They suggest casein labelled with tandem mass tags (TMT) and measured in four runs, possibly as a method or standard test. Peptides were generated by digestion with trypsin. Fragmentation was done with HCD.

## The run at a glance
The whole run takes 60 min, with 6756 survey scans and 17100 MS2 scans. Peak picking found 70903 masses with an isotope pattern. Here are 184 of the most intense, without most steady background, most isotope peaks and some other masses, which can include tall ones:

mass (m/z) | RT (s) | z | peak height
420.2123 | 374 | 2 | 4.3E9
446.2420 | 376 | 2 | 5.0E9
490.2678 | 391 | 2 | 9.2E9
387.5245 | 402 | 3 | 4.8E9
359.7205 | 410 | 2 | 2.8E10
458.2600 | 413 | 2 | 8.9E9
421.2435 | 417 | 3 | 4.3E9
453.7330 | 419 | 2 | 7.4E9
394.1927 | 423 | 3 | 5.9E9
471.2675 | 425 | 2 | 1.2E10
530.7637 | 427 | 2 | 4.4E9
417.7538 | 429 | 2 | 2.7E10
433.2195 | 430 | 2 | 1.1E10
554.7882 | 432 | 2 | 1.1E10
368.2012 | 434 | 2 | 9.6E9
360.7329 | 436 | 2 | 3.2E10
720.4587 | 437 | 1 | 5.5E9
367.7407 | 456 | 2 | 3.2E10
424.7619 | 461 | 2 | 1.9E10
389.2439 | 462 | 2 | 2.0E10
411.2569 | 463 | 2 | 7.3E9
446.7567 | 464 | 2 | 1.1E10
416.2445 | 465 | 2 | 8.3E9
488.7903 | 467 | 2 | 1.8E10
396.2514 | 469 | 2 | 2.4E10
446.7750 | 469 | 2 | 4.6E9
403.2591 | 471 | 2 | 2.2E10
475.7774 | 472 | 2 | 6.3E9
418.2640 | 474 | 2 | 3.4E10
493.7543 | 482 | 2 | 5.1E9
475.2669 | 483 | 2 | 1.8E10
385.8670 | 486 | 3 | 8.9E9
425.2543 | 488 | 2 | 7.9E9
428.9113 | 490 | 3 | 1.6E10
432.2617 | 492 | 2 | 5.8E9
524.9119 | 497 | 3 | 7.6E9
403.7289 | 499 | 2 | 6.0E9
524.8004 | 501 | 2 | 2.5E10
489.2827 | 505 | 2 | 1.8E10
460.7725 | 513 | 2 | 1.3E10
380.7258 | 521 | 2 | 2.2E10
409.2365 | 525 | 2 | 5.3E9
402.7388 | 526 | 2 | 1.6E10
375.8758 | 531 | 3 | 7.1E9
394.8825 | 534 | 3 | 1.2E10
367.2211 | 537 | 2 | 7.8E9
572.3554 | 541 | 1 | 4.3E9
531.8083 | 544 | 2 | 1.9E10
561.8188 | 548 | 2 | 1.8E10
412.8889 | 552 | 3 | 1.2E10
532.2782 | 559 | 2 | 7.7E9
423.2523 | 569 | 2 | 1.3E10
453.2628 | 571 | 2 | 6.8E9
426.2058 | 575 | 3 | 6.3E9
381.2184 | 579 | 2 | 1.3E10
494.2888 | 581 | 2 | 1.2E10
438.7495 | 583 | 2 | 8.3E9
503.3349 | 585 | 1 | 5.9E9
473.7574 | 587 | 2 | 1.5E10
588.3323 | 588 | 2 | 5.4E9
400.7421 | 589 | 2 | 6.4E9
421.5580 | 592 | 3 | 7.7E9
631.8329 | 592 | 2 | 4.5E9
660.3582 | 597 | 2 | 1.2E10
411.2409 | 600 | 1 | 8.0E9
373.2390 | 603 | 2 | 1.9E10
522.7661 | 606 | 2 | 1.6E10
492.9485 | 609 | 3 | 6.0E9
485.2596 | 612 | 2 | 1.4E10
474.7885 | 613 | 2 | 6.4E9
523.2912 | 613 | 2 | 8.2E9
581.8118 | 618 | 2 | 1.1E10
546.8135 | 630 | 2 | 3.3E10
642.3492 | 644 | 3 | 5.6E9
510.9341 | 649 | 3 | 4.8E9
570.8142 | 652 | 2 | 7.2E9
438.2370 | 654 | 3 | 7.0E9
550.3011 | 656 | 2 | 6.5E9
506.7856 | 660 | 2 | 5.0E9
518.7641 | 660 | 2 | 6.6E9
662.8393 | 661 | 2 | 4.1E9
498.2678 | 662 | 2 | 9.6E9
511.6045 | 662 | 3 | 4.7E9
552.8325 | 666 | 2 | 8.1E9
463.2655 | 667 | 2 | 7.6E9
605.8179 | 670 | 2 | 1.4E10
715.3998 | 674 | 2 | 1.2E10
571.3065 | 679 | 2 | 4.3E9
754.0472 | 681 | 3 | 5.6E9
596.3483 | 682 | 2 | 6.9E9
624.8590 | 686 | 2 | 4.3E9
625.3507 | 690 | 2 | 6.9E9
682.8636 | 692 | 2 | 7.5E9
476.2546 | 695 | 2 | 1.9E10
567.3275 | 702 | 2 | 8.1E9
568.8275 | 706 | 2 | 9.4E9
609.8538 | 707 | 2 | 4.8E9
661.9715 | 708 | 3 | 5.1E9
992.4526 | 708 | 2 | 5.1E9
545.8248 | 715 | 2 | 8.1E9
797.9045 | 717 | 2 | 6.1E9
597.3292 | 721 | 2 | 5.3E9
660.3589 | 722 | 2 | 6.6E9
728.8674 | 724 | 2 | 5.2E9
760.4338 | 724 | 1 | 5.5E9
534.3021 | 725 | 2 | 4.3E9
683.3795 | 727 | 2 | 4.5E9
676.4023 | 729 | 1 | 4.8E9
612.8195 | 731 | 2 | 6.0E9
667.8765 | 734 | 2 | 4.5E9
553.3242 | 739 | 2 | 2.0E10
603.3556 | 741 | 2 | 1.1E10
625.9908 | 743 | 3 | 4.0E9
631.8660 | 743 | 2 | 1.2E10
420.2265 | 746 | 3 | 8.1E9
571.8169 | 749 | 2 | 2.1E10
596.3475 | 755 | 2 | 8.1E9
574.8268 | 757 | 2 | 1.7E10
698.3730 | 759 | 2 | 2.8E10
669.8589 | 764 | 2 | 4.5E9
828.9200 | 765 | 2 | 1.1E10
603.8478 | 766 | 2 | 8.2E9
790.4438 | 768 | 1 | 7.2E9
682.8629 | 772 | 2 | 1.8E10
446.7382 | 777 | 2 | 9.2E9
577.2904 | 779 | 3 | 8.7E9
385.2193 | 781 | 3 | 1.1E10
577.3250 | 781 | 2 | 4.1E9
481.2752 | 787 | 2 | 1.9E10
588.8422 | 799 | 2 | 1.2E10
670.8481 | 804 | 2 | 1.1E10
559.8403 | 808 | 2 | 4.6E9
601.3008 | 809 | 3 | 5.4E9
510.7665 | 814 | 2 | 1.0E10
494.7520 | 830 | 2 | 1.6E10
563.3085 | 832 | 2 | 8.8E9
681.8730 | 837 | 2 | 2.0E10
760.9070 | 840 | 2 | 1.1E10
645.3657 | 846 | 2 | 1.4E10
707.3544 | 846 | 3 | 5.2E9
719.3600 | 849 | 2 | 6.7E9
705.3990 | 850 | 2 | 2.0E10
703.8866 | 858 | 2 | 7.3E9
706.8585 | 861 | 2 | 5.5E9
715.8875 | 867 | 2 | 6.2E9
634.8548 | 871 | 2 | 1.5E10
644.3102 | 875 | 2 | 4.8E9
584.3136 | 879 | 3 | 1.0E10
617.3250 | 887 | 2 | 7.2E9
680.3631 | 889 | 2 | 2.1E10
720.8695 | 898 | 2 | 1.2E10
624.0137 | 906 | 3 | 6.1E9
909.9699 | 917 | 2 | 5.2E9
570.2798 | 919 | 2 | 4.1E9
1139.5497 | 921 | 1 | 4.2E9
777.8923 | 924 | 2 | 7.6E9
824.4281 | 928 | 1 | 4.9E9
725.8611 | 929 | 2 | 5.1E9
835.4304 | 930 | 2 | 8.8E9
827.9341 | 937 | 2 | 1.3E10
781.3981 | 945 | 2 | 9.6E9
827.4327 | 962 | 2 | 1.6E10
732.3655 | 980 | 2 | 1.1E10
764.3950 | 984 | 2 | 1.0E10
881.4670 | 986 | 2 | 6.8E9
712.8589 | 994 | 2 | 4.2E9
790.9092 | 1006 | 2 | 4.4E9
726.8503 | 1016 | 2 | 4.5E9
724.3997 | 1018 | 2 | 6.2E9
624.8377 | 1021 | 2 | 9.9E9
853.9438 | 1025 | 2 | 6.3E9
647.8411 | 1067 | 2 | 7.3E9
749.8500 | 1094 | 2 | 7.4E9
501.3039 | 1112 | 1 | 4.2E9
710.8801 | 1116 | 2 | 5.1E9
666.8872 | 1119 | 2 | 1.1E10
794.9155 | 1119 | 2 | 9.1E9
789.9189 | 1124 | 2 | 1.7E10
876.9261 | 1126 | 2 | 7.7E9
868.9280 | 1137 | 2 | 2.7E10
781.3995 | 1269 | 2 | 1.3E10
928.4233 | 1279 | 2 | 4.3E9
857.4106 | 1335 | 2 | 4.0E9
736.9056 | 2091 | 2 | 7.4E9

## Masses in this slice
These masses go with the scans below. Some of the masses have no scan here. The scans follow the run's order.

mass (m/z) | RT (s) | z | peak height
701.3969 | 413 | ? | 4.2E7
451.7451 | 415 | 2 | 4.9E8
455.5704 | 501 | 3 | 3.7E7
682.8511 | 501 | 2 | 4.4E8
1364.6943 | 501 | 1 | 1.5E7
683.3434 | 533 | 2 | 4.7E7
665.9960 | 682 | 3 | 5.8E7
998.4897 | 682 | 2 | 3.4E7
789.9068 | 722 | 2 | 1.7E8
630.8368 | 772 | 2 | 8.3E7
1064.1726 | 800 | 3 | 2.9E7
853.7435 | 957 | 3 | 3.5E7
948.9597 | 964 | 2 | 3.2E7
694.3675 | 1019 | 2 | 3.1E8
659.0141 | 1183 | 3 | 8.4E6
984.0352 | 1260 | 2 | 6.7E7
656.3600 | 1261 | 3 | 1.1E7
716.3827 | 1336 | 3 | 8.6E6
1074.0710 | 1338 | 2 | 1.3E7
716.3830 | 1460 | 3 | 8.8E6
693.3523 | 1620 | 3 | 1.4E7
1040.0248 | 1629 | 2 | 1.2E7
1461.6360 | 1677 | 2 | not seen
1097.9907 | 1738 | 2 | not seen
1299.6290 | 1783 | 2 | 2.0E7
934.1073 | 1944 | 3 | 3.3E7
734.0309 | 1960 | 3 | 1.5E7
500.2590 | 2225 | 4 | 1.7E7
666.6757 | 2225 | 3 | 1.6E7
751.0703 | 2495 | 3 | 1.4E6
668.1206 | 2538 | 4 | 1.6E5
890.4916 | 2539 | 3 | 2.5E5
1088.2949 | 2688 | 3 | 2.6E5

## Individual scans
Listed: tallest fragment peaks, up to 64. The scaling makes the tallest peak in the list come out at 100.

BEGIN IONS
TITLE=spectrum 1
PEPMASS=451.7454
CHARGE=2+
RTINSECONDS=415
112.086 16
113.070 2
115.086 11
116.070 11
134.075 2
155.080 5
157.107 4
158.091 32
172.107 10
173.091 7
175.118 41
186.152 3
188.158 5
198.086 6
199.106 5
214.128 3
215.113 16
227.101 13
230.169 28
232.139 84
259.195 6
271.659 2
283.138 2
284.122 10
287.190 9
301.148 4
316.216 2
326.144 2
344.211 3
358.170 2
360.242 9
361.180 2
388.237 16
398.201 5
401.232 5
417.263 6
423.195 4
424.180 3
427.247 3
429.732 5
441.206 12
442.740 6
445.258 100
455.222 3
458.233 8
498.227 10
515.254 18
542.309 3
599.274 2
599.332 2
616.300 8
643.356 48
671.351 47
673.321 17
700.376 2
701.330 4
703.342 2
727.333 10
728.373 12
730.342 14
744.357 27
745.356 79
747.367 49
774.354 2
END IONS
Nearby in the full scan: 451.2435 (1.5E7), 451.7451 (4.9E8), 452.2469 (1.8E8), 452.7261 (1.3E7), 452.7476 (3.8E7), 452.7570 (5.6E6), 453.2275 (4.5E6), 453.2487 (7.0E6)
Match: [TMT6plex]-GTGPEGR, probability 0.99
Annotated peaks:
y1 175.118
y2 232.139
y3 361.180
y4 458.233
y5 515.254
y6 616.300
b1 287.190
b2 388.237
b3 445.258
b4 542.309
b5 671.351
b6 728.373
y1-18 157.107
y1-17 158.091
y2-18 214.128
y2-17 215.113
y4-17 441.206
y5-17 498.227
y6-17 599.274
b3-18 427.247
a1 259.195
a2 360.242
a3 417.263
a5 643.356
a6 700.376
precursor-18^2 442.740
GP internal 155.080
PE-28 internal 199.106
PE internal 227.101
GPE internal 284.122
imm(R-17) 112.086
cleaved tag 230.169

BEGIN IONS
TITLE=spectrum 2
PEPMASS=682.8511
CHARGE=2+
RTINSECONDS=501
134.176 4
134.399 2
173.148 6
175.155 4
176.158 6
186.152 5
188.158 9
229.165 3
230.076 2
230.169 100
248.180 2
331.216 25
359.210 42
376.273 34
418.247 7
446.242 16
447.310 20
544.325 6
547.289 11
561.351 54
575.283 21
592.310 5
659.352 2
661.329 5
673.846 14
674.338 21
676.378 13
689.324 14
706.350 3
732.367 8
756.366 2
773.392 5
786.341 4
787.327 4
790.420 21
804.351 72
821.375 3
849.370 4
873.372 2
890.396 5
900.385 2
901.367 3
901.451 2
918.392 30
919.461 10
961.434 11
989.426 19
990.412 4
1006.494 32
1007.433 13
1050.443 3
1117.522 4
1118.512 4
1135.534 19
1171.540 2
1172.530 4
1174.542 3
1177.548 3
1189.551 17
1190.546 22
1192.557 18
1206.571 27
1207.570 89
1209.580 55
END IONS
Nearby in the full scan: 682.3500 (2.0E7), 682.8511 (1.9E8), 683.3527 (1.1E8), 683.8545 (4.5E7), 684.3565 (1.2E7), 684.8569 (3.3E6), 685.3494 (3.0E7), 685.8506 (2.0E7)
Match: [TMT6plex]-ESENDNAK[TMT6plex], probability 0.99
Annotated peaks:
y1 376.273
y2 447.310
y3 561.351
y4 676.378
y5 790.420
y6 919.461
y7 1006.494
b1 359.210
b2 446.242
b3 575.283
b4 689.324
b5 804.351
b6 918.392
b7 989.426
y3-17 544.325
y4-17 659.352
y5-17 773.392
y6-18 901.451
b5-18 786.341
b5-17 787.327
b6-18 900.385
b6-17 901.367
a1 331.216
a2 418.247
a3 547.289
a4 661.329
a6 890.396
a7 961.434
precursor-18^2 673.846
precursor-17^2 674.338
ND internal 230.076
cleaved tag 230.169

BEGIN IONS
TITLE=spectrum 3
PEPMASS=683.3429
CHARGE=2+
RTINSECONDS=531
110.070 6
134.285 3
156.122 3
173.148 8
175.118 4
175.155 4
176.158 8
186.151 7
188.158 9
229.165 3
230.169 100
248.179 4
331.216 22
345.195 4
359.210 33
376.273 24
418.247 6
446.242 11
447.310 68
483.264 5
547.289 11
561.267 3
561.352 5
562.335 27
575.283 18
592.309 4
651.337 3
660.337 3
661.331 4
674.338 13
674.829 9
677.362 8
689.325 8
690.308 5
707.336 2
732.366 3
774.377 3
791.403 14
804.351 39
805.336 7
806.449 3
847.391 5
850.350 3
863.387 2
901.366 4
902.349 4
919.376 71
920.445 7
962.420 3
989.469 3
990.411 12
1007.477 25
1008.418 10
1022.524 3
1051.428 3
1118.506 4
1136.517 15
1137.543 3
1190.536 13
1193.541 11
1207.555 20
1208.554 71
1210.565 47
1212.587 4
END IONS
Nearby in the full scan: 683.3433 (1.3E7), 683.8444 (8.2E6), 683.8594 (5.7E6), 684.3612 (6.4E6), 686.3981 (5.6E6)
Relative to scan 2, the neutral mass is about 0.98 Da heavier. Shared peaks include that scan's b1, b2, b3, b4, b5, y1 and y2. Shifted by that mass: scan 2's b6 to 919.376, b7 to 990.411, y3 to 562.335, y4 to 677.362, y5 to 791.403.
Match: [TMT6plex]-ESENDN[Deamidated]AK[TMT6plex], probability 0.99
Annotated peaks:
y1 376.273
y2 447.310
y3 562.335
y4 677.362
y5 791.403
y6 920.445
y7 1007.477
b1 359.210
b2 446.242
b3 575.283
b4 689.325
b5 804.351
b6 919.376
b7 990.411
y4-17 660.337
y5-17 774.377
y7-18 989.469
b6-18 901.366
b6-17 902.349
a1 331.216
a2 418.247
a3 547.289
a4 661.331
a7 962.420
precursor-18^2 674.338
precursor-17^2 674.829
cleaved tag 230.169

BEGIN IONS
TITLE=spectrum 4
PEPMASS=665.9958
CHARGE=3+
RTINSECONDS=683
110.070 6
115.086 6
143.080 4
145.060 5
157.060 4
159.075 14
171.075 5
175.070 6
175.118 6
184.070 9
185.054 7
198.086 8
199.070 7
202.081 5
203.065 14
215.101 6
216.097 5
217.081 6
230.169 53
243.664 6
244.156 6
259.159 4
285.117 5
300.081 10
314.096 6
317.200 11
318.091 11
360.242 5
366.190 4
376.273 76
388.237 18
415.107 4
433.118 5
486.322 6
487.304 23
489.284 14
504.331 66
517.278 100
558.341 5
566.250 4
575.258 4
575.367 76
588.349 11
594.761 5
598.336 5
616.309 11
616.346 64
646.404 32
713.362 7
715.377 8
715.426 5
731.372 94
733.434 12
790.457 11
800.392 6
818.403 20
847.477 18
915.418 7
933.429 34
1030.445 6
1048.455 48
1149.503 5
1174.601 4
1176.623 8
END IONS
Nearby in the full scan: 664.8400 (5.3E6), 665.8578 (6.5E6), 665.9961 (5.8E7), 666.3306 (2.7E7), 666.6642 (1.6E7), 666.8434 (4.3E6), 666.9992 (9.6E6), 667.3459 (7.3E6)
Match: [TMT6plex]-SAEVDSDDTGGSAAQK[TMT6plex], probability 0.99
Annotated peaks:
y1 376.273
y2 504.331
y3 575.367
y4 646.404
y5 733.434
y6 790.457
y7 847.477
b1 317.200
b2 388.237
b3 517.278
b4 616.346
b5 731.372
b6 818.403
b7 933.429
b8 1048.455
b9 1149.503
y2-18 486.322
y2-17 487.304
y2-17^2 244.156
y3-17 558.341
y5-18 715.426
b4-18 598.336
b5-18 713.362
b6-18 800.392
b7-18 915.418
b8-18 1030.445
a2 360.242
a3 489.284
a4 588.349
AA-28 internal 115.086
AA internal 143.080
GS internal 145.060
TG internal 159.075
DS-28 internal 175.070
GGS-18 internal 184.070
DS-18 internal 185.054
TGG-18 internal 198.086
DT-18 internal 199.070
GGS internal 202.081
DS internal 203.065
VD internal 215.101
TGG internal 216.097
DT internal 217.081
DSD-18 internal 300.081
DSD internal 318.091
DSDD internal 433.118
cleaved tag 230.169

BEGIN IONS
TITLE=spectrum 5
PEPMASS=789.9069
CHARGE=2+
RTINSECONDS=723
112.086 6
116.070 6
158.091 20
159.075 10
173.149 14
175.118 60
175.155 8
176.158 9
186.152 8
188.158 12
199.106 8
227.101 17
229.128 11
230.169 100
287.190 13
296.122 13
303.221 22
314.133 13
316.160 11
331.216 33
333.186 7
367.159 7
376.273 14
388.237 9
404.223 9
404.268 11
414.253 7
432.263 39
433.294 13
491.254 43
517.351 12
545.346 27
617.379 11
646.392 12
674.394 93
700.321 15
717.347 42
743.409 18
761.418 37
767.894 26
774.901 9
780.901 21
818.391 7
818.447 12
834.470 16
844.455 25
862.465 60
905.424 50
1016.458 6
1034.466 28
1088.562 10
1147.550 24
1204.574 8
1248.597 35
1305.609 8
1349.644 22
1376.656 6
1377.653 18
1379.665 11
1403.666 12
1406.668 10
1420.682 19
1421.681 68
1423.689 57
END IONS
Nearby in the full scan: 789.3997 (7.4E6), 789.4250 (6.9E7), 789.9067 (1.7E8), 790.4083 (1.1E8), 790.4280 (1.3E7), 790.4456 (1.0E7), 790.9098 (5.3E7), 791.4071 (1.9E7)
Match: [TMT6plex]-TTLESTPESASAR, probability 0.99
Annotated peaks:
y1 175.118
y3 333.186
y4 404.223
y5 491.254
y7 717.347
y8 818.391
y9 905.424
y10 1034.466
y11 1147.550
y12 1248.597
b1 331.216
b2 432.263
b3 545.346
b4 674.394
b5 761.418
b6 862.465
b8 1088.562
y1-17 158.091
y2-17 229.128
y3-17 316.160
y7-17 700.321
y10-18 1016.458
b2-18 414.253
b5-18 743.409
b6-18 844.455
a1 303.221
a2 404.268
a3 517.351
a4 646.392
a6 834.470
precursor-18^2 780.901
SA internal 159.075
TP internal 199.106
PE internal 227.101
PES-18 internal 296.122
PES internal 314.133
imm(R-17) 112.086
cleaved tag 230.169

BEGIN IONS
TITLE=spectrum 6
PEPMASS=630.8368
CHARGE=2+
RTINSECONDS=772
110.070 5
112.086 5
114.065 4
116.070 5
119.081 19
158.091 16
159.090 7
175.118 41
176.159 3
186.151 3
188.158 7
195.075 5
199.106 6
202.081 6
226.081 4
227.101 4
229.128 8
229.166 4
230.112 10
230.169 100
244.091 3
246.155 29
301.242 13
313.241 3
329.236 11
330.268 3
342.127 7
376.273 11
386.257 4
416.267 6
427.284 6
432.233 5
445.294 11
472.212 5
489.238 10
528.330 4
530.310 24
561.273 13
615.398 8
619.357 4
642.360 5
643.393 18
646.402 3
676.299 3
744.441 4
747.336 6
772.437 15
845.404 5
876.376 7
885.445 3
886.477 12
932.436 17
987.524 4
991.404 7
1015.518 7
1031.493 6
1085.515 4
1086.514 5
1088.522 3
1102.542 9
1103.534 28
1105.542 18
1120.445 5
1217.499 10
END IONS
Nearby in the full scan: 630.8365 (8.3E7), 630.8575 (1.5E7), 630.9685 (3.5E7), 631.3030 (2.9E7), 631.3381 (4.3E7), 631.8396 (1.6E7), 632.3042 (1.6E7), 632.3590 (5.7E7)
Match: [TMT6plex]-VSNLENEAR, probability 0.99
Annotated peaks:
y1 175.118
y2 246.155
y4 489.238
y7 845.404
y8 932.436
b1 329.236
b2 416.267
b3 530.310
b4 643.393
b5 772.437
b6 886.477
b7 1015.518
y1-17 158.091
y2-17 229.128
y4-17 472.212
a1 301.242
a4 615.398
a5 744.441
a7 987.524
imm(R-17) 112.086
cleaved tag 230.169

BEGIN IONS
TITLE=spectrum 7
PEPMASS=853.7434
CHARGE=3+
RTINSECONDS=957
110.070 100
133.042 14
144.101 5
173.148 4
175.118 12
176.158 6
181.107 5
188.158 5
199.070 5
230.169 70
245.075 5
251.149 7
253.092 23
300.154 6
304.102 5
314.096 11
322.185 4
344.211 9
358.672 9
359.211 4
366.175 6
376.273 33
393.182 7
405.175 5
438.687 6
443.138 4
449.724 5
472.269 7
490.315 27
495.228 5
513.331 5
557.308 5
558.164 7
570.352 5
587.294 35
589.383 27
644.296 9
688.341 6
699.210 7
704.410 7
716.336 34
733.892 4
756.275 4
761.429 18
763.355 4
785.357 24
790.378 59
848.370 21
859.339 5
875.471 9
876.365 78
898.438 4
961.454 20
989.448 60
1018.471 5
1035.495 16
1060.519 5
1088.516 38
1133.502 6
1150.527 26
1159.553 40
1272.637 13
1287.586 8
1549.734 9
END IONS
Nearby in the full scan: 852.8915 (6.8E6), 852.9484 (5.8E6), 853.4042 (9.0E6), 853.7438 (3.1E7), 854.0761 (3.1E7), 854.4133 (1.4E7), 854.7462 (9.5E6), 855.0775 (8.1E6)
Match: [TMT6plex]-NQDEC[Carbamidomethyl]IVALHDC[Carbamidomethyl]NGDVNK[TMT6plex], probability 0.99
Annotated peaks:
y1 376.273
y2 490.315
y3 589.383
y4 704.410
y5 761.429
y6 875.471
y7 1035.495
y8 1150.527
y9 1287.586
y9^2 644.296
b1 344.211
b2 472.269
b3 587.294
b4 716.336
b5 876.365
b6 989.448
b7 1088.516
b8 1159.553
b9 1272.637
y7-17 1018.471
y8-17 1133.502
b5-17 859.339
a4 688.341
a5 848.370
a6 961.454
a7 1060.519
DE internal 245.075
LH internal 251.149
HD internal 253.092
ALH internal 322.185
LHD internal 366.175
imm(H) 110.070
imm(C(cam)) 133.042
cleaved tag 230.169

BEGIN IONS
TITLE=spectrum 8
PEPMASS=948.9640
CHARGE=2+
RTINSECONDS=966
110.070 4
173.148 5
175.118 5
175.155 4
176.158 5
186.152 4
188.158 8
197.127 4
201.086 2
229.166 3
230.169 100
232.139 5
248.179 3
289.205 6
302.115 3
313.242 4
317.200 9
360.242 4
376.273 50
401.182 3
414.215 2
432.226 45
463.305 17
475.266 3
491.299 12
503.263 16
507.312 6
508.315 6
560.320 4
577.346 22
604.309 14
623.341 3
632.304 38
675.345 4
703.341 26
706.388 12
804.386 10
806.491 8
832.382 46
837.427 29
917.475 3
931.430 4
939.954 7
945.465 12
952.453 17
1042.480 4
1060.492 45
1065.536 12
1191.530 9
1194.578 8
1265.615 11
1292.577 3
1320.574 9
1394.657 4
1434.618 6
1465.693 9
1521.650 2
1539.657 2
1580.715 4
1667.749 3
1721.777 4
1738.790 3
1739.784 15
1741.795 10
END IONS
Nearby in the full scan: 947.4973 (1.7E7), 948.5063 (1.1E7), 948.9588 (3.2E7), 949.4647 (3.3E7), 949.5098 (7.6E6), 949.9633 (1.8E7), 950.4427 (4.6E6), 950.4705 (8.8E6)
Match: [TMT6plex]-SDAEAEIDMENSK[TMT6plex], probability 0.99
Annotated peaks:
y1 376.273
y2 463.305
y3 577.346
y4 706.388
y5 837.427
y6 952.453
y7 1065.536
y8 1194.578
y9 1265.615
y10 1394.657
y11 1465.693
y12 1580.715
b1 317.200
b2 432.226
b3 503.263
b4 632.304
b5 703.341
b6 832.382
b7 945.465
b8 1060.492
b9 1191.530
b10 1320.574
b11 1434.618
b12 1521.650
y3-17 560.320
b2-18 414.215
b8-18 1042.480
a1 289.205
a3 475.266
a4 604.309
a5 675.345
a6 804.386
a7 917.475
a10 1292.577
precursor-18^2 939.954
AE internal 201.086
cleaved tag 230.169

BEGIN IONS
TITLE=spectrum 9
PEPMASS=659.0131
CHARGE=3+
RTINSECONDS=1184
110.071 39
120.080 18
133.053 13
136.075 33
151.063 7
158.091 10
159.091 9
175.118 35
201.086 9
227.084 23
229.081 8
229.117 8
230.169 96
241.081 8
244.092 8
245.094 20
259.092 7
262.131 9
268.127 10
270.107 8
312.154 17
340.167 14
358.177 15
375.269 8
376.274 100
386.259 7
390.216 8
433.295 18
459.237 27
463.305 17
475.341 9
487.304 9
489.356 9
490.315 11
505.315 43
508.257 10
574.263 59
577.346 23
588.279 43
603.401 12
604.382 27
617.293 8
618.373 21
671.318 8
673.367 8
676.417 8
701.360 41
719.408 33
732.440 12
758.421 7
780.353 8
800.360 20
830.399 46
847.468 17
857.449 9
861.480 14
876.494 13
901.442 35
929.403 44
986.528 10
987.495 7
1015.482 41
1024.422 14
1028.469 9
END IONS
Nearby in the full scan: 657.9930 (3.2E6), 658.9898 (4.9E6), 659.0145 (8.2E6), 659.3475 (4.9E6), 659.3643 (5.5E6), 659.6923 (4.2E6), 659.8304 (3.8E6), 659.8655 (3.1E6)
Match: [TMT6plex]-NDELEANIQDVEK[TMT6plex], probability 0.99
Annotated peaks:
y1 376.274
y2 505.315
y3 604.382
y4 719.408
y5 847.468
b2 459.237
b3 588.279
b4 701.360
b5 830.399
b6 901.442
b7 1015.482
y2-18 487.304
a4 673.367
cleaved tag 230.169

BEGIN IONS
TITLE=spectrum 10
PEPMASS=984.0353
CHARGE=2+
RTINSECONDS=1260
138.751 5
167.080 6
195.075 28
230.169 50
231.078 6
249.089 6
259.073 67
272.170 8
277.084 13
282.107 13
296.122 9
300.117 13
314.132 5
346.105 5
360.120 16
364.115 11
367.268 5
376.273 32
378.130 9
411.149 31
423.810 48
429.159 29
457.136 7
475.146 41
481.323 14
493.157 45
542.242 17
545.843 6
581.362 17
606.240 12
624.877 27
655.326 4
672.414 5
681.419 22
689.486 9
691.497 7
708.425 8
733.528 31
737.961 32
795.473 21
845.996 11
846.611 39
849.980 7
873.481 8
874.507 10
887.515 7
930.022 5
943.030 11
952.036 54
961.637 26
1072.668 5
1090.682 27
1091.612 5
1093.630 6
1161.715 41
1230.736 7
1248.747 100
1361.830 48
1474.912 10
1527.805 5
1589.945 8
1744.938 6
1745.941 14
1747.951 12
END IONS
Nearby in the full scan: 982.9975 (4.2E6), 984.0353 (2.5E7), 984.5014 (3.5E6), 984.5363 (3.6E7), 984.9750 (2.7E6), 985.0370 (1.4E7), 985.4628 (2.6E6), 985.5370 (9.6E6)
Match: [Acetyl]-SM[Oxidation]TDLLSAEDIK[TMT6plex]K[TMT6plex], probability 0.99
Annotated peaks:
y1 376.273
y2 733.528
y3 846.611
y4 961.637
y5 1090.682
y6 1161.715
y6^2 581.362
y7 1248.747
y7^2 624.877
y8 1361.830
y8^2 681.419
y9 1474.912
y9^2 737.961
y10 1589.945
y10^2 795.473
y11^2 845.996
b2 277.084
b3 378.130
b4 493.157
b5 606.240
y5-18 1072.668
y7-18 1230.736
y8-18^2 672.414
b2-18 259.073
b3-64 314.132
b3-18 360.120
b4-64 429.159
b4-18 475.146
b5-64 542.242
b6-64 655.326
b12-64 1527.805
a2 249.089
precursor-64^2 952.036
M[Oxidation]TD-18 internal 346.105
M[Oxidation]TD internal 364.115
cleaved tag 230.169

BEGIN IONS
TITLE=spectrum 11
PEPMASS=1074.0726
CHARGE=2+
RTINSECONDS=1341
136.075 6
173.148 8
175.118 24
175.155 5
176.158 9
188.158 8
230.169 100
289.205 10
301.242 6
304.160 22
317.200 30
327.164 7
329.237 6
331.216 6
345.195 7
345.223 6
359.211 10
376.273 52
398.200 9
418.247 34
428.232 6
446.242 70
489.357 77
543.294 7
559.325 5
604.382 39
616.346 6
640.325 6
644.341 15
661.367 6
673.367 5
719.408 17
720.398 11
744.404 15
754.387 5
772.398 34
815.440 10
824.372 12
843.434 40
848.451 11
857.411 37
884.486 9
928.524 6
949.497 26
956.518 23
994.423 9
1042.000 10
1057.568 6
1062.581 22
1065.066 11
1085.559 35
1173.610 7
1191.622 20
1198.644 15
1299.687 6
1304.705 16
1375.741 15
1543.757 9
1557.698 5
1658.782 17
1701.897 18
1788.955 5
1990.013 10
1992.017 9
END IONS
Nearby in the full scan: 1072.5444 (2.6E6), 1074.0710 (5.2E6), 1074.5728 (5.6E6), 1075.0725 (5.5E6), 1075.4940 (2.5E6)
Match: [TMT6plex]-SEPTQALELTEDDIK[TMT6plex], probability 0.99
Annotated peaks:
y1 376.273
y2 489.357
y3 604.382
y4 719.408
y5 848.451
y6 949.497
y7 1062.581
y8 1191.622
y9 1304.705
y10 1375.741
y13 1701.897
b1 317.200
b2 446.242
b3 543.294
b4 644.341
b5 772.398
b6 843.434
b7 956.518
b8 1085.559
b9 1198.644
b10 1299.687
b12 1543.757
b13 1658.782
y8-18 1173.610
b2-18 428.232
b5-18 754.387
a1 289.205
a2 418.247
a4 616.346
a5 744.404
a6 815.440
a7 928.524
a8 1057.568
precursor-18^2 1065.066
PTQ internal 327.164
PTQA internal 398.200
PTQALE internal 640.325
cleaved tag 230.169

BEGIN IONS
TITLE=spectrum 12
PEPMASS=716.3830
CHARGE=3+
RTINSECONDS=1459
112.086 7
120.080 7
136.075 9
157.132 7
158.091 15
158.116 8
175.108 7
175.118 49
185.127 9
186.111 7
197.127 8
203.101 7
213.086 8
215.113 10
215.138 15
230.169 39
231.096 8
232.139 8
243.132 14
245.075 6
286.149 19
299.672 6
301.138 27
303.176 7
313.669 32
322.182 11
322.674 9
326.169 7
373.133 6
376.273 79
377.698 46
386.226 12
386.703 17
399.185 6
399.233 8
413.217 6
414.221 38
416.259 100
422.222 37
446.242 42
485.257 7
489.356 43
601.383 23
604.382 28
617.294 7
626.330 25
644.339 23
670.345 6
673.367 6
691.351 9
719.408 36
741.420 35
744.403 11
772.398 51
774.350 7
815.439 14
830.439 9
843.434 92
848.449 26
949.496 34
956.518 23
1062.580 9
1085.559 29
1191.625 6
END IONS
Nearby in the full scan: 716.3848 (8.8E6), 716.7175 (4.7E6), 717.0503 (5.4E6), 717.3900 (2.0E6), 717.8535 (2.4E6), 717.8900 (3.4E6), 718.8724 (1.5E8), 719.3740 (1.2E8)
Same neutral mass as scan 11, at another charge, but 2 min later. Shared peaks include that scan's y1, y2, y3, y4, y5, y6, y7 and y8.
Match: [TMT6plex]-SEPTQALELTEDDIK[TMT6plex], probability 0.99
Annotated peaks:
y1 376.273
y2 489.356
y3 604.382
y4 719.408
y5 848.449
y6 949.496
y7 1062.580
y8 1191.625
b2 446.242
b4 644.339
b5 772.398
b6 843.434
b7 956.518
b8 1085.559
y5-18 830.439
b4-18 626.330
a5 744.403
a6 815.439
AL-28 internal 157.132
AL internal 185.127
LT-18 internal 197.127
TE-28 internal 203.101
TE-18 internal 213.086
LT internal 215.138
TE internal 231.096
LE internal 243.132
ED internal 245.075
cleaved tag 230.169

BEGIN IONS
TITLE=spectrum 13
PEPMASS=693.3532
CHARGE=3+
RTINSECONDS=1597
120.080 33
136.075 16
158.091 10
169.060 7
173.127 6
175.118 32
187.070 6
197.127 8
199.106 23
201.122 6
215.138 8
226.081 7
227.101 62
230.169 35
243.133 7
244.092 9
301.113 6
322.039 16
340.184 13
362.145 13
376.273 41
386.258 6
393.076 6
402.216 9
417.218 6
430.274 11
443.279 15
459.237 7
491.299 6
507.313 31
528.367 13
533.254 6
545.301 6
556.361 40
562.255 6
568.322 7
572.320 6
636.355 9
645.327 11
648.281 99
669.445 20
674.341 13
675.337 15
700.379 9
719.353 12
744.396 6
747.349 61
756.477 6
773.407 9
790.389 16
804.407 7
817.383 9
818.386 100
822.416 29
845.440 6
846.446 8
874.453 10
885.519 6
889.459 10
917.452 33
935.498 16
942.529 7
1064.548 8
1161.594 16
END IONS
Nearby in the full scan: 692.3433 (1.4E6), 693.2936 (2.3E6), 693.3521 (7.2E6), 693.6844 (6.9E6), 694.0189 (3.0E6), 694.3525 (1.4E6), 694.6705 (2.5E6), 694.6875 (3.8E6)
Match: [TMT6plex]-GDMDVAVPEIEGEMK[TMT6plex], probability 0.99
Annotated peaks:
y1 376.273
y2 507.313
y3 636.355
y5 822.416
y6 935.498
y7 1064.548
y8 1161.594
y12^2 773.407
b2 402.216
b3 533.254
b4 648.281
b5 747.349
b6 818.386
b7 917.452
y5-18 804.407
a5 719.353
a6 790.389
a7 889.459
EG-18 internal 169.060
EG internal 187.070
VP internal 197.127
PE-28 internal 199.106
EI-28 internal 215.138
PE internal 227.101
EI internal 243.133
PEI internal 340.184
cleaved tag 230.169

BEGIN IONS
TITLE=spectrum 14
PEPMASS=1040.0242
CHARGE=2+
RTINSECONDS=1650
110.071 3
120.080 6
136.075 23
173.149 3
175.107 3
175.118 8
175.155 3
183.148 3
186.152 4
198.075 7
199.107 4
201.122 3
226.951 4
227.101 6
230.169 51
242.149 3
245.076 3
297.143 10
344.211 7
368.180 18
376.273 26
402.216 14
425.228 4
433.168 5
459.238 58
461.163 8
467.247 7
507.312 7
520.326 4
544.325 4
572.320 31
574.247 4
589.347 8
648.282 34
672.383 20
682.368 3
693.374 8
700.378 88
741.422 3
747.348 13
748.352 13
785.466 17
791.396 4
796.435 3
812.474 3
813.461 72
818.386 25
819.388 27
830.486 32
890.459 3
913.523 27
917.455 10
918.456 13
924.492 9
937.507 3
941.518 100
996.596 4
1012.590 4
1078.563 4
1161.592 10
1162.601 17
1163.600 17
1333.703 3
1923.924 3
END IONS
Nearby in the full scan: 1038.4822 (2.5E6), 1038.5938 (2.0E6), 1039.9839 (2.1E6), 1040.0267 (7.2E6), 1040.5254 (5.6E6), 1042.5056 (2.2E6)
Match: [TMT6plex]-GDMDVAVPEIEGEMK[TMT6plex] at M+1, probability 0.99
Annotated peaks:
y1 376.273
y2 507.312
y4 693.374
y8 1161.592
b2 402.216
b4 648.282
b5 747.348
b6 818.386
b7 917.455
cleaved tag 230.169
b5 M+1 748.352
b6 M+1 819.388
b7 M+1 918.456
y8 M+1 1162.601
y8 M+2 1163.600

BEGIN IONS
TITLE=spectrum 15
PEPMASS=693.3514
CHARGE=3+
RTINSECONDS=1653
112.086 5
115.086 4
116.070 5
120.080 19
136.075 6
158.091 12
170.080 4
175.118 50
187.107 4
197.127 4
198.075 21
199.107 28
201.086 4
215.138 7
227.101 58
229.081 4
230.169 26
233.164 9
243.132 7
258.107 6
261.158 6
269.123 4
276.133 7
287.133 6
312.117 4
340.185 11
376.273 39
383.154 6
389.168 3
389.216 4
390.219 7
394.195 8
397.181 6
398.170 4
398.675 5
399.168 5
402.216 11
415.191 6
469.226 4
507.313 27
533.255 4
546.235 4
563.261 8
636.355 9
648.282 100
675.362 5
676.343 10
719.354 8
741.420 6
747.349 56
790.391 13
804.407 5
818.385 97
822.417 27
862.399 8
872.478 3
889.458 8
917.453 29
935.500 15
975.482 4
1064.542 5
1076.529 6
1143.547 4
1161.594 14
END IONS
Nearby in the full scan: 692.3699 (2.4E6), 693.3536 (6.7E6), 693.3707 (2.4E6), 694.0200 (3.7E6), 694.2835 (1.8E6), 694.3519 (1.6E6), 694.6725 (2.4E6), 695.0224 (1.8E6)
Same precursor as scan 13. Shared peaks include that scan's b7, y1, y2, y3, y5, y6, y7 and y8.
Match: [TMT6plex]-GDMDVAVPEIEGEMK[TMT6plex], probability 0.99
Annotated peaks:
y1 376.273
y2 507.313
y3 636.355
y5 822.417
y6 935.500
y7 1064.542
y8 1161.594
b2 402.216
b3 533.255
b4 648.282
b5 747.349
b6 818.385
b7 917.453
b9 1143.547
y4-18 675.362
y4-17 676.343
y5-18 804.407
a5 719.354
a6 790.391
a7 889.458
VP internal 197.127
PE-28 internal 199.107
EI-28 internal 215.138
PE internal 227.101
EI internal 243.132
PEI internal 340.185
PEIE internal 469.226
cleaved tag 230.169

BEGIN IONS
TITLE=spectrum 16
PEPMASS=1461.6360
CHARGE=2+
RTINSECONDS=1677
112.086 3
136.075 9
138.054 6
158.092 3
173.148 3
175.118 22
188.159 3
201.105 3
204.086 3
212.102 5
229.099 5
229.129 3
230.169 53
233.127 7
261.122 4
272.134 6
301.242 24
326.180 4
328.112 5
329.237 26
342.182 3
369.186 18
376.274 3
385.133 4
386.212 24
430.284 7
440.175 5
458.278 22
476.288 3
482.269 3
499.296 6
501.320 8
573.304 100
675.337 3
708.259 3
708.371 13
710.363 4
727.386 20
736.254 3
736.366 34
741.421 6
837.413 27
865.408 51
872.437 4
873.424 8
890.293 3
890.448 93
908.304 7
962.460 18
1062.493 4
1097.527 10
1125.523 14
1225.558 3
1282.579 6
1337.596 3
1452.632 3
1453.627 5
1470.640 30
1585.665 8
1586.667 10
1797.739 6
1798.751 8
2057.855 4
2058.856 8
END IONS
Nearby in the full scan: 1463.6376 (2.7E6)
Match: [TMT6plex]-VEDYEPYPDDGMGYGDYPMLPNR, probability 0.99
Annotated peaks:
y1 175.118
y3 386.212
y4 499.296
y6 727.386
y7 890.448
y9 1062.493
y10 1225.558
y11 1282.579
y13 1470.640
y14 1585.665
y16 1797.739
y18 2057.855
b1 329.237
b2 458.278
b3 573.304
b4 736.366
b5 865.408
b6 962.460
b7 1125.523
b9 1337.596
b10 1452.632
y1-17 158.092
y2-17 272.134
y3-17 369.186
y4-17 482.269
y6-17 710.363
y7-17 873.424
a1 301.242
a2 430.284
a4 708.371
a5 837.413
a7 1097.527
PM-28 internal 201.105
PN internal 212.102
PM internal 229.099
PY-28 internal 233.127
PY internal 261.122
PDD internal 328.112
PML internal 342.182
PDDG internal 385.133
imm(R-17) 112.086
imm(Y) 136.075
cleaved tag 230.169
b10 M+1 1453.627
y14 M+1 1586.667
y16 M+1 1798.751
y18 M+1 2058.856

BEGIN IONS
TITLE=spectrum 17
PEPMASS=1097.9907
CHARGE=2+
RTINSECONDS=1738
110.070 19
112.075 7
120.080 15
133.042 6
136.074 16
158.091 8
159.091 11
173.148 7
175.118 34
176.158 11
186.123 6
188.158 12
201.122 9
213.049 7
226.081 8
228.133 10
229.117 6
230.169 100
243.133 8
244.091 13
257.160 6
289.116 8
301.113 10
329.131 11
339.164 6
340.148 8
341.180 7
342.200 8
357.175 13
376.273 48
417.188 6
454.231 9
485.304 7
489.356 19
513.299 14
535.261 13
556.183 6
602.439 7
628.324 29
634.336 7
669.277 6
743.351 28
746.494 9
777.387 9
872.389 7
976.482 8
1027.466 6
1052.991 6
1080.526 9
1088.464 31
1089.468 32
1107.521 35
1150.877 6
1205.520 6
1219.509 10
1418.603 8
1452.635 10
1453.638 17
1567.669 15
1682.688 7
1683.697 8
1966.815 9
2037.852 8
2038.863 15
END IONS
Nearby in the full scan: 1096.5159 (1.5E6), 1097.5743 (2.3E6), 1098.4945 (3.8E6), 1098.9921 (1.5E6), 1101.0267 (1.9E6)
Match: [TMT6plex]-PWDDETDMAQLETC[Carbamidomethyl]VR, probability 0.99
Annotated peaks:
y1 175.118
y4 535.261
y6 777.387
y8 976.482
y9 1107.521
y12 1452.635
y13 1567.669
y14 1682.688
b2 513.299
b3 628.324
b4 743.351
b5 872.389
b7 1088.464
b8 1219.509
b10 1418.603
y1-17 158.091
y2-17 257.160
y3-17 417.188
y10-17 1205.520
a2 485.304
imm(C(cam)) 133.042
imm(W) 159.091
cleaved tag 230.169
b7 M+1 1089.468
y12 M+1 1453.638
y14 M+1 1683.697

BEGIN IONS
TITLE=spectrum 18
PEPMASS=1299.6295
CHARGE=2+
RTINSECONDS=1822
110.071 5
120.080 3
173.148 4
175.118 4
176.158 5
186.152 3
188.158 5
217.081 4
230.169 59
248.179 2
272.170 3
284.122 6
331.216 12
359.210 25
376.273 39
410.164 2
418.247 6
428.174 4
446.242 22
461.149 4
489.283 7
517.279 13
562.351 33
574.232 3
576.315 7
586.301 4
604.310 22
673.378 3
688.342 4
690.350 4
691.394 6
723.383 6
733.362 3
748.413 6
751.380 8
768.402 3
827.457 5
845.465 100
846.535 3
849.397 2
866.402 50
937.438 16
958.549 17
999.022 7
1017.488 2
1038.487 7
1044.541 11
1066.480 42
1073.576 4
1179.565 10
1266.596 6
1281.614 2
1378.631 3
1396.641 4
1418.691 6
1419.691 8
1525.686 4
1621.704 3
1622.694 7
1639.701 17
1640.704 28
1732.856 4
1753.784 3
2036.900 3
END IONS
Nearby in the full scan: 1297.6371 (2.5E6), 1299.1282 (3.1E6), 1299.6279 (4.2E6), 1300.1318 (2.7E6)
Match: unassigned

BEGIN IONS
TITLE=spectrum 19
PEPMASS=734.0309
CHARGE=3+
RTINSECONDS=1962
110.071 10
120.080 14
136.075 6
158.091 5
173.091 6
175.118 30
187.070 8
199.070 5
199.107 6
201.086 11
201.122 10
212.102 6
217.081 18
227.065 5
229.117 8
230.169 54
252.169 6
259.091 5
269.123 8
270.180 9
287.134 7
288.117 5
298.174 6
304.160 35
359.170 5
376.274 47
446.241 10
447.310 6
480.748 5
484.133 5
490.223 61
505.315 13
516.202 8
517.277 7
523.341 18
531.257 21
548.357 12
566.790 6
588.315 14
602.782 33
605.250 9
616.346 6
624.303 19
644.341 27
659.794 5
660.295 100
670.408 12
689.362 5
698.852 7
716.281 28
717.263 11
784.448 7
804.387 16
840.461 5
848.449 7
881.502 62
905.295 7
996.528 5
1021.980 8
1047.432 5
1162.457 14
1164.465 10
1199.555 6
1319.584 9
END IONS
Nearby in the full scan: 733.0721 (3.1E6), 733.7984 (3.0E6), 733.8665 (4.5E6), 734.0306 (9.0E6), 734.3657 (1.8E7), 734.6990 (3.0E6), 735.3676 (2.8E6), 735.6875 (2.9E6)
Match: [TMT6plex]-SEAATDREDDPNFFK[TMT6plex], probability 0.99
Annotated peaks:
y1 376.274
y2 523.341
y3 670.408
y4 784.448
y5 881.502
y6 996.528
y9^2 698.852
b2 446.241
b3 517.277
b4 588.315
b5 689.362
b6 804.387
b7^2 480.748
b9^2 602.782
b10 1319.584
b10^2 660.295
ATD internal 288.117
PNF internal 359.170
DRED internal 516.202
imm(F) 120.080
cleaved tag 230.169

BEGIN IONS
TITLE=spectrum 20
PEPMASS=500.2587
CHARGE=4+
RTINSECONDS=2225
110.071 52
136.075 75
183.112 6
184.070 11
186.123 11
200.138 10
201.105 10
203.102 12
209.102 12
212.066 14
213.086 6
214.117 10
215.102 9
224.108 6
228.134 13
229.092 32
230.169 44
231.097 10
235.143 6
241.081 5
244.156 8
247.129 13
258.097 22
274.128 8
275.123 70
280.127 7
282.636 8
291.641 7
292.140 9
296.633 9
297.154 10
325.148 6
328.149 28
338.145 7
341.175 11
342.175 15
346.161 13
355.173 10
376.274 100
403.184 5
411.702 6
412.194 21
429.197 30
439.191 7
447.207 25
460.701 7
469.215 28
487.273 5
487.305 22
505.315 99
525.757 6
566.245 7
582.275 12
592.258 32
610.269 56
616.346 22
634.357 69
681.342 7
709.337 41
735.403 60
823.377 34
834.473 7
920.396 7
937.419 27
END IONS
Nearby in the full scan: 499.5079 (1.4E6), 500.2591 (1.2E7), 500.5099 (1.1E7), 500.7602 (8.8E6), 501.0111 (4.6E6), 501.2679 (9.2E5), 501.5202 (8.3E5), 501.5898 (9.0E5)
Match: HHATYVNNLNVTEEK[TMT6plex], probability 0.99
Annotated peaks:
y1 376.274
y2 505.315
y3 634.357
y4 735.403
y5 834.473
b2 275.123
b3 346.161
b4 447.207
b4^2 224.108
b5 610.269
b6 709.337
b6^2 355.173
b7 823.377
b7^2 412.194
b8 937.419
b8^2 469.215
b9^2 525.757
y2-18 487.305
y2-18^2 244.156
y3-18 616.346
b3-18 328.149
b4-18 429.197
b4-18^2 215.102
b5-18 592.258
b5-18^2 296.633
b7-18^2 403.184
b8-17 920.396
b8-17^2 460.701
a2 247.129
a5 582.275
a6 681.342
VN-28 internal 186.123
NL-28 internal 200.138
TE-28 internal 203.102
HA internal 209.102
TE-18 internal 213.086
VN internal 214.117
NL internal 228.134
NN internal 229.092
TE internal 231.097
NNL internal 342.175
imm(H) 110.071
imm(Y) 136.075
cleaved tag 230.169

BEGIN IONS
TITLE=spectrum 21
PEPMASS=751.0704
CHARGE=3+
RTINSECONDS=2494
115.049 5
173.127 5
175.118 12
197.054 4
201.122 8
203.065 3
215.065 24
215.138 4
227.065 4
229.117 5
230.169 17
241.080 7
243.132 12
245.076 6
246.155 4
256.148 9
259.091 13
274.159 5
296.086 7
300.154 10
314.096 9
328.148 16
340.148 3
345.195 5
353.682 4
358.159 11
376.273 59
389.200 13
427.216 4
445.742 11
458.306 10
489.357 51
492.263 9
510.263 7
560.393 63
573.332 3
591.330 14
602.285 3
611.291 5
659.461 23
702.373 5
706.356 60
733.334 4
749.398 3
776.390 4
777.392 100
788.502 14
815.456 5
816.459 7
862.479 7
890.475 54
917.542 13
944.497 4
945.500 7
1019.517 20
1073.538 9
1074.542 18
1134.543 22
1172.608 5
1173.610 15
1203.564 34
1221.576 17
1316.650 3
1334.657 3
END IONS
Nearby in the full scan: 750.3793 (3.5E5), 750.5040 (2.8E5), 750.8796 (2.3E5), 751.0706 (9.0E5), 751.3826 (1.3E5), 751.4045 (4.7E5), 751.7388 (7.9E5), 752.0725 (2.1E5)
Match: [TMT6plex]-DFVDALEDSLEEVALK[TMT6plex], probability 0.99
Annotated peaks:
y1 376.273
y2 489.357
y3 560.393
y4 659.461
y5 788.502
y6 917.542
b1 345.195
b2 492.263
b3 591.330
b4 706.356
b5 777.392
b6 890.475
b7 1019.517
b8 1134.543
b9 1221.576
b10 1334.657
y15-17^2 945.500
b9-18 1203.564
b10-18 1316.650
a5 749.398
a6 862.479
SL-28 internal 173.127
SL internal 201.122
DS internal 203.065
LE-28 internal 215.138
ED-18 internal 227.065
EV internal 229.117
EE-18 internal 241.080
LE internal 243.132
ED internal 245.076
EE internal 259.091
DAL internal 300.154
LED-18 internal 340.148
LED internal 358.159
cleaved tag 230.169

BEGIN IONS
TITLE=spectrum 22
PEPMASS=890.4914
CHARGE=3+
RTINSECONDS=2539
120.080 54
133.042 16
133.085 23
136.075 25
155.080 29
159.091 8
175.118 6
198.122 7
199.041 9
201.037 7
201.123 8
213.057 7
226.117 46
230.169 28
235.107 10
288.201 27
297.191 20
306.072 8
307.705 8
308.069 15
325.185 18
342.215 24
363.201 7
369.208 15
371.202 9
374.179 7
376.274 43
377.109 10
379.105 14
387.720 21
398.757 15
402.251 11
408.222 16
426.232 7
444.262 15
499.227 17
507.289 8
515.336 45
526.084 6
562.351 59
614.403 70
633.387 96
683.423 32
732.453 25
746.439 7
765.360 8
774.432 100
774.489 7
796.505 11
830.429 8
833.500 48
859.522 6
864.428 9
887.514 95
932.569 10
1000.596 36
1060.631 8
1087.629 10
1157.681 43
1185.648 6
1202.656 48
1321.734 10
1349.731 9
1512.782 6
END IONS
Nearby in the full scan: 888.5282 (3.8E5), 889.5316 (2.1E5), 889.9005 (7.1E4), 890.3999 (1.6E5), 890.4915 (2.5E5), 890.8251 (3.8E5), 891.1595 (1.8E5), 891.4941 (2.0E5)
Match: [TMT6plex]-ATLVC[Carbamidomethyl]LISDFYPGAVTVAWK[TMT6plex], probability 0.99
Annotated peaks:
y1 376.274
y2 562.351
y3 633.387
y4 732.453
y5 833.500
y6 932.569
y8 1060.631
y9 1157.681
b2 402.251
b3 515.336
b4 614.403
b5 774.432
b6 887.514
b7 1000.596
b8 1087.629
b9 1202.656
b10 1349.731
b11 1512.782
a5 746.439
a6 859.522
a10 1321.734
PG internal 155.080
IS internal 201.123
PGA internal 226.117
PGAV internal 325.185
PGAVT internal 426.232
imm(F) 120.080
imm(C(cam)) 133.042
imm(Y) 136.075
imm(W) 159.091
cleaved tag 230.169

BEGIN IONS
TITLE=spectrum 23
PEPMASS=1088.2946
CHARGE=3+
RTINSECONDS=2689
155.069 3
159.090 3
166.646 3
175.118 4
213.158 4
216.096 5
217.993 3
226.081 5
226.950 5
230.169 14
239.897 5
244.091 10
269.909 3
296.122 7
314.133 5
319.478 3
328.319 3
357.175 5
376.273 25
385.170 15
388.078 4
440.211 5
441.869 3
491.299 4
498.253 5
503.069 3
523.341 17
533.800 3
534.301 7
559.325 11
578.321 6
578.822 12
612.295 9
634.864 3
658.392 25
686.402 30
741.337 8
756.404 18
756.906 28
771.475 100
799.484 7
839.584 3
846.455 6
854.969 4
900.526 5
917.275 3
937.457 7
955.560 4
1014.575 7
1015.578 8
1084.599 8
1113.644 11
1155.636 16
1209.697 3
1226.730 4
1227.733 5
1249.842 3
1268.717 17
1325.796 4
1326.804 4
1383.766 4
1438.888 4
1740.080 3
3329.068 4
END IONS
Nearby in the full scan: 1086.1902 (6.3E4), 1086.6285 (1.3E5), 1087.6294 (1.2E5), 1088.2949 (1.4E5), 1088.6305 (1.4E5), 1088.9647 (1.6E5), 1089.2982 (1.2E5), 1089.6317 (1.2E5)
Match: [TMT6plex]-ITDVIPSEAINELTVLVLVNTIYFK[TMT6plex], probability 0.99
Annotated peaks:
y1 376.273
y2 523.341
y3 686.402
y4 799.484
y5 900.526
y6 1014.575
y7 1113.644
y8 1226.730
y9 1325.796
y10 1438.888
b3 559.325
b4 658.392
b5 771.475
b7 955.560
b8 1084.599
b9 1155.636
b10 1268.717
y8-17 1209.697
VI internal 213.158
NT internal 216.096
NE-18 internal 226.081
NE internal 244.091
PSE-18 internal 296.122
PSE internal 314.133
INE internal 357.175
PSEA internal 385.170
PSEAI internal 498.253
PSEAIN internal 612.295
cleaved tag 230.169
y6 M+1 1015.578
y8 M+1 1227.733
y9 M+1 1326.804

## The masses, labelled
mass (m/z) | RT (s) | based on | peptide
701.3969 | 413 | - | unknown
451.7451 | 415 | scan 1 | [TMT6plex]-GTGPEGR
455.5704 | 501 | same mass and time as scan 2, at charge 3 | [TMT6plex]-ESENDNAK[TMT6plex]
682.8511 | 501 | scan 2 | [TMT6plex]-ESENDNAK[TMT6plex]
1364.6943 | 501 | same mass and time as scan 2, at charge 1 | [TMT6plex]-ESENDNAK[TMT6plex]
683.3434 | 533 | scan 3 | [TMT6plex]-ESENDN[Deamidated]AK[TMT6plex]
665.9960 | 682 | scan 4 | [TMT6plex]-SAEVDSDDTGGSAAQK[TMT6plex]
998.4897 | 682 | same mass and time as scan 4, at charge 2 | [TMT6plex]-SAEVDSDDTGGSAAQK[TMT6plex]
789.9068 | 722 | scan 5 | [TMT6plex]-TTLESTPESASAR
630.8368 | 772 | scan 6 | [TMT6plex]-VSNLENEAR
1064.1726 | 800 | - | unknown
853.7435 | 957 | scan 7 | [TMT6plex]-NQDEC[Carbamidomethyl]IVALHDC[Carbamidomethyl]NGDVNK[TMT6plex]
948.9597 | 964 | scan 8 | [TMT6plex]-SDAEAEIDMENSK[TMT6plex]
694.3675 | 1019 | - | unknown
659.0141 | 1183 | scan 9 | [TMT6plex]-NDELEANIQDVEK[TMT6plex]
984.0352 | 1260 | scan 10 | [Acetyl]-SM[Oxidation]TDLLSAEDIK[TMT6plex]K[TMT6plex]
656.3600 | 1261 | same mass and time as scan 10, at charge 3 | [Acetyl]-SM[Oxidation]TDLLSAEDIK[TMT6plex]K[TMT6plex]
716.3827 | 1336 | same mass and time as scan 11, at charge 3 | [TMT6plex]-SEPTQALELTEDDIK[TMT6plex]
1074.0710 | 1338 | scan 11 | [TMT6plex]-SEPTQALELTEDDIK[TMT6plex]
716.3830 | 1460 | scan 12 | [TMT6plex]-SEPTQALELTEDDIK[TMT6plex]
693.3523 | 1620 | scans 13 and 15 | [TMT6plex]-GDMDVAVPEIEGEMK[TMT6plex]
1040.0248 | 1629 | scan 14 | [TMT6plex]-GDMDVAVPEIEGEMK[TMT6plex] at M+1
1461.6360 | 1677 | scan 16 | [TMT6plex]-VEDYEPYPDDGMGYGDYPMLPNR
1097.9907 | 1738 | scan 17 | [TMT6plex]-PWDDETDMAQLETC[Carbamidomethyl]VR
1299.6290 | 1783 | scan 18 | unknown
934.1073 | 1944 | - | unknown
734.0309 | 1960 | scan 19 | [TMT6plex]-SEAATDREDDPNFFK[TMT6plex]
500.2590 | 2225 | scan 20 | HHATYVNNLNVTEEK[TMT6plex]
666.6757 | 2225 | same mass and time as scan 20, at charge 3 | HHATYVNNLNVTEEK[TMT6plex]
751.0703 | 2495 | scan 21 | [TMT6plex]-DFVDALEDSLEEVALK[TMT6plex]
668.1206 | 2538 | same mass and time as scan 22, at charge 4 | [TMT6plex]-ATLVC[Carbamidomethyl]LISDFYPGAVTVAWK[TMT6plex]
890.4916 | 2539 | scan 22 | [TMT6plex]-ATLVC[Carbamidomethyl]LISDFYPGAVTVAWK[TMT6plex]
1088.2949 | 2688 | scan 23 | [TMT6plex]-ITDVIPSEAINELTVLVLVNTIYFK[TMT6plex]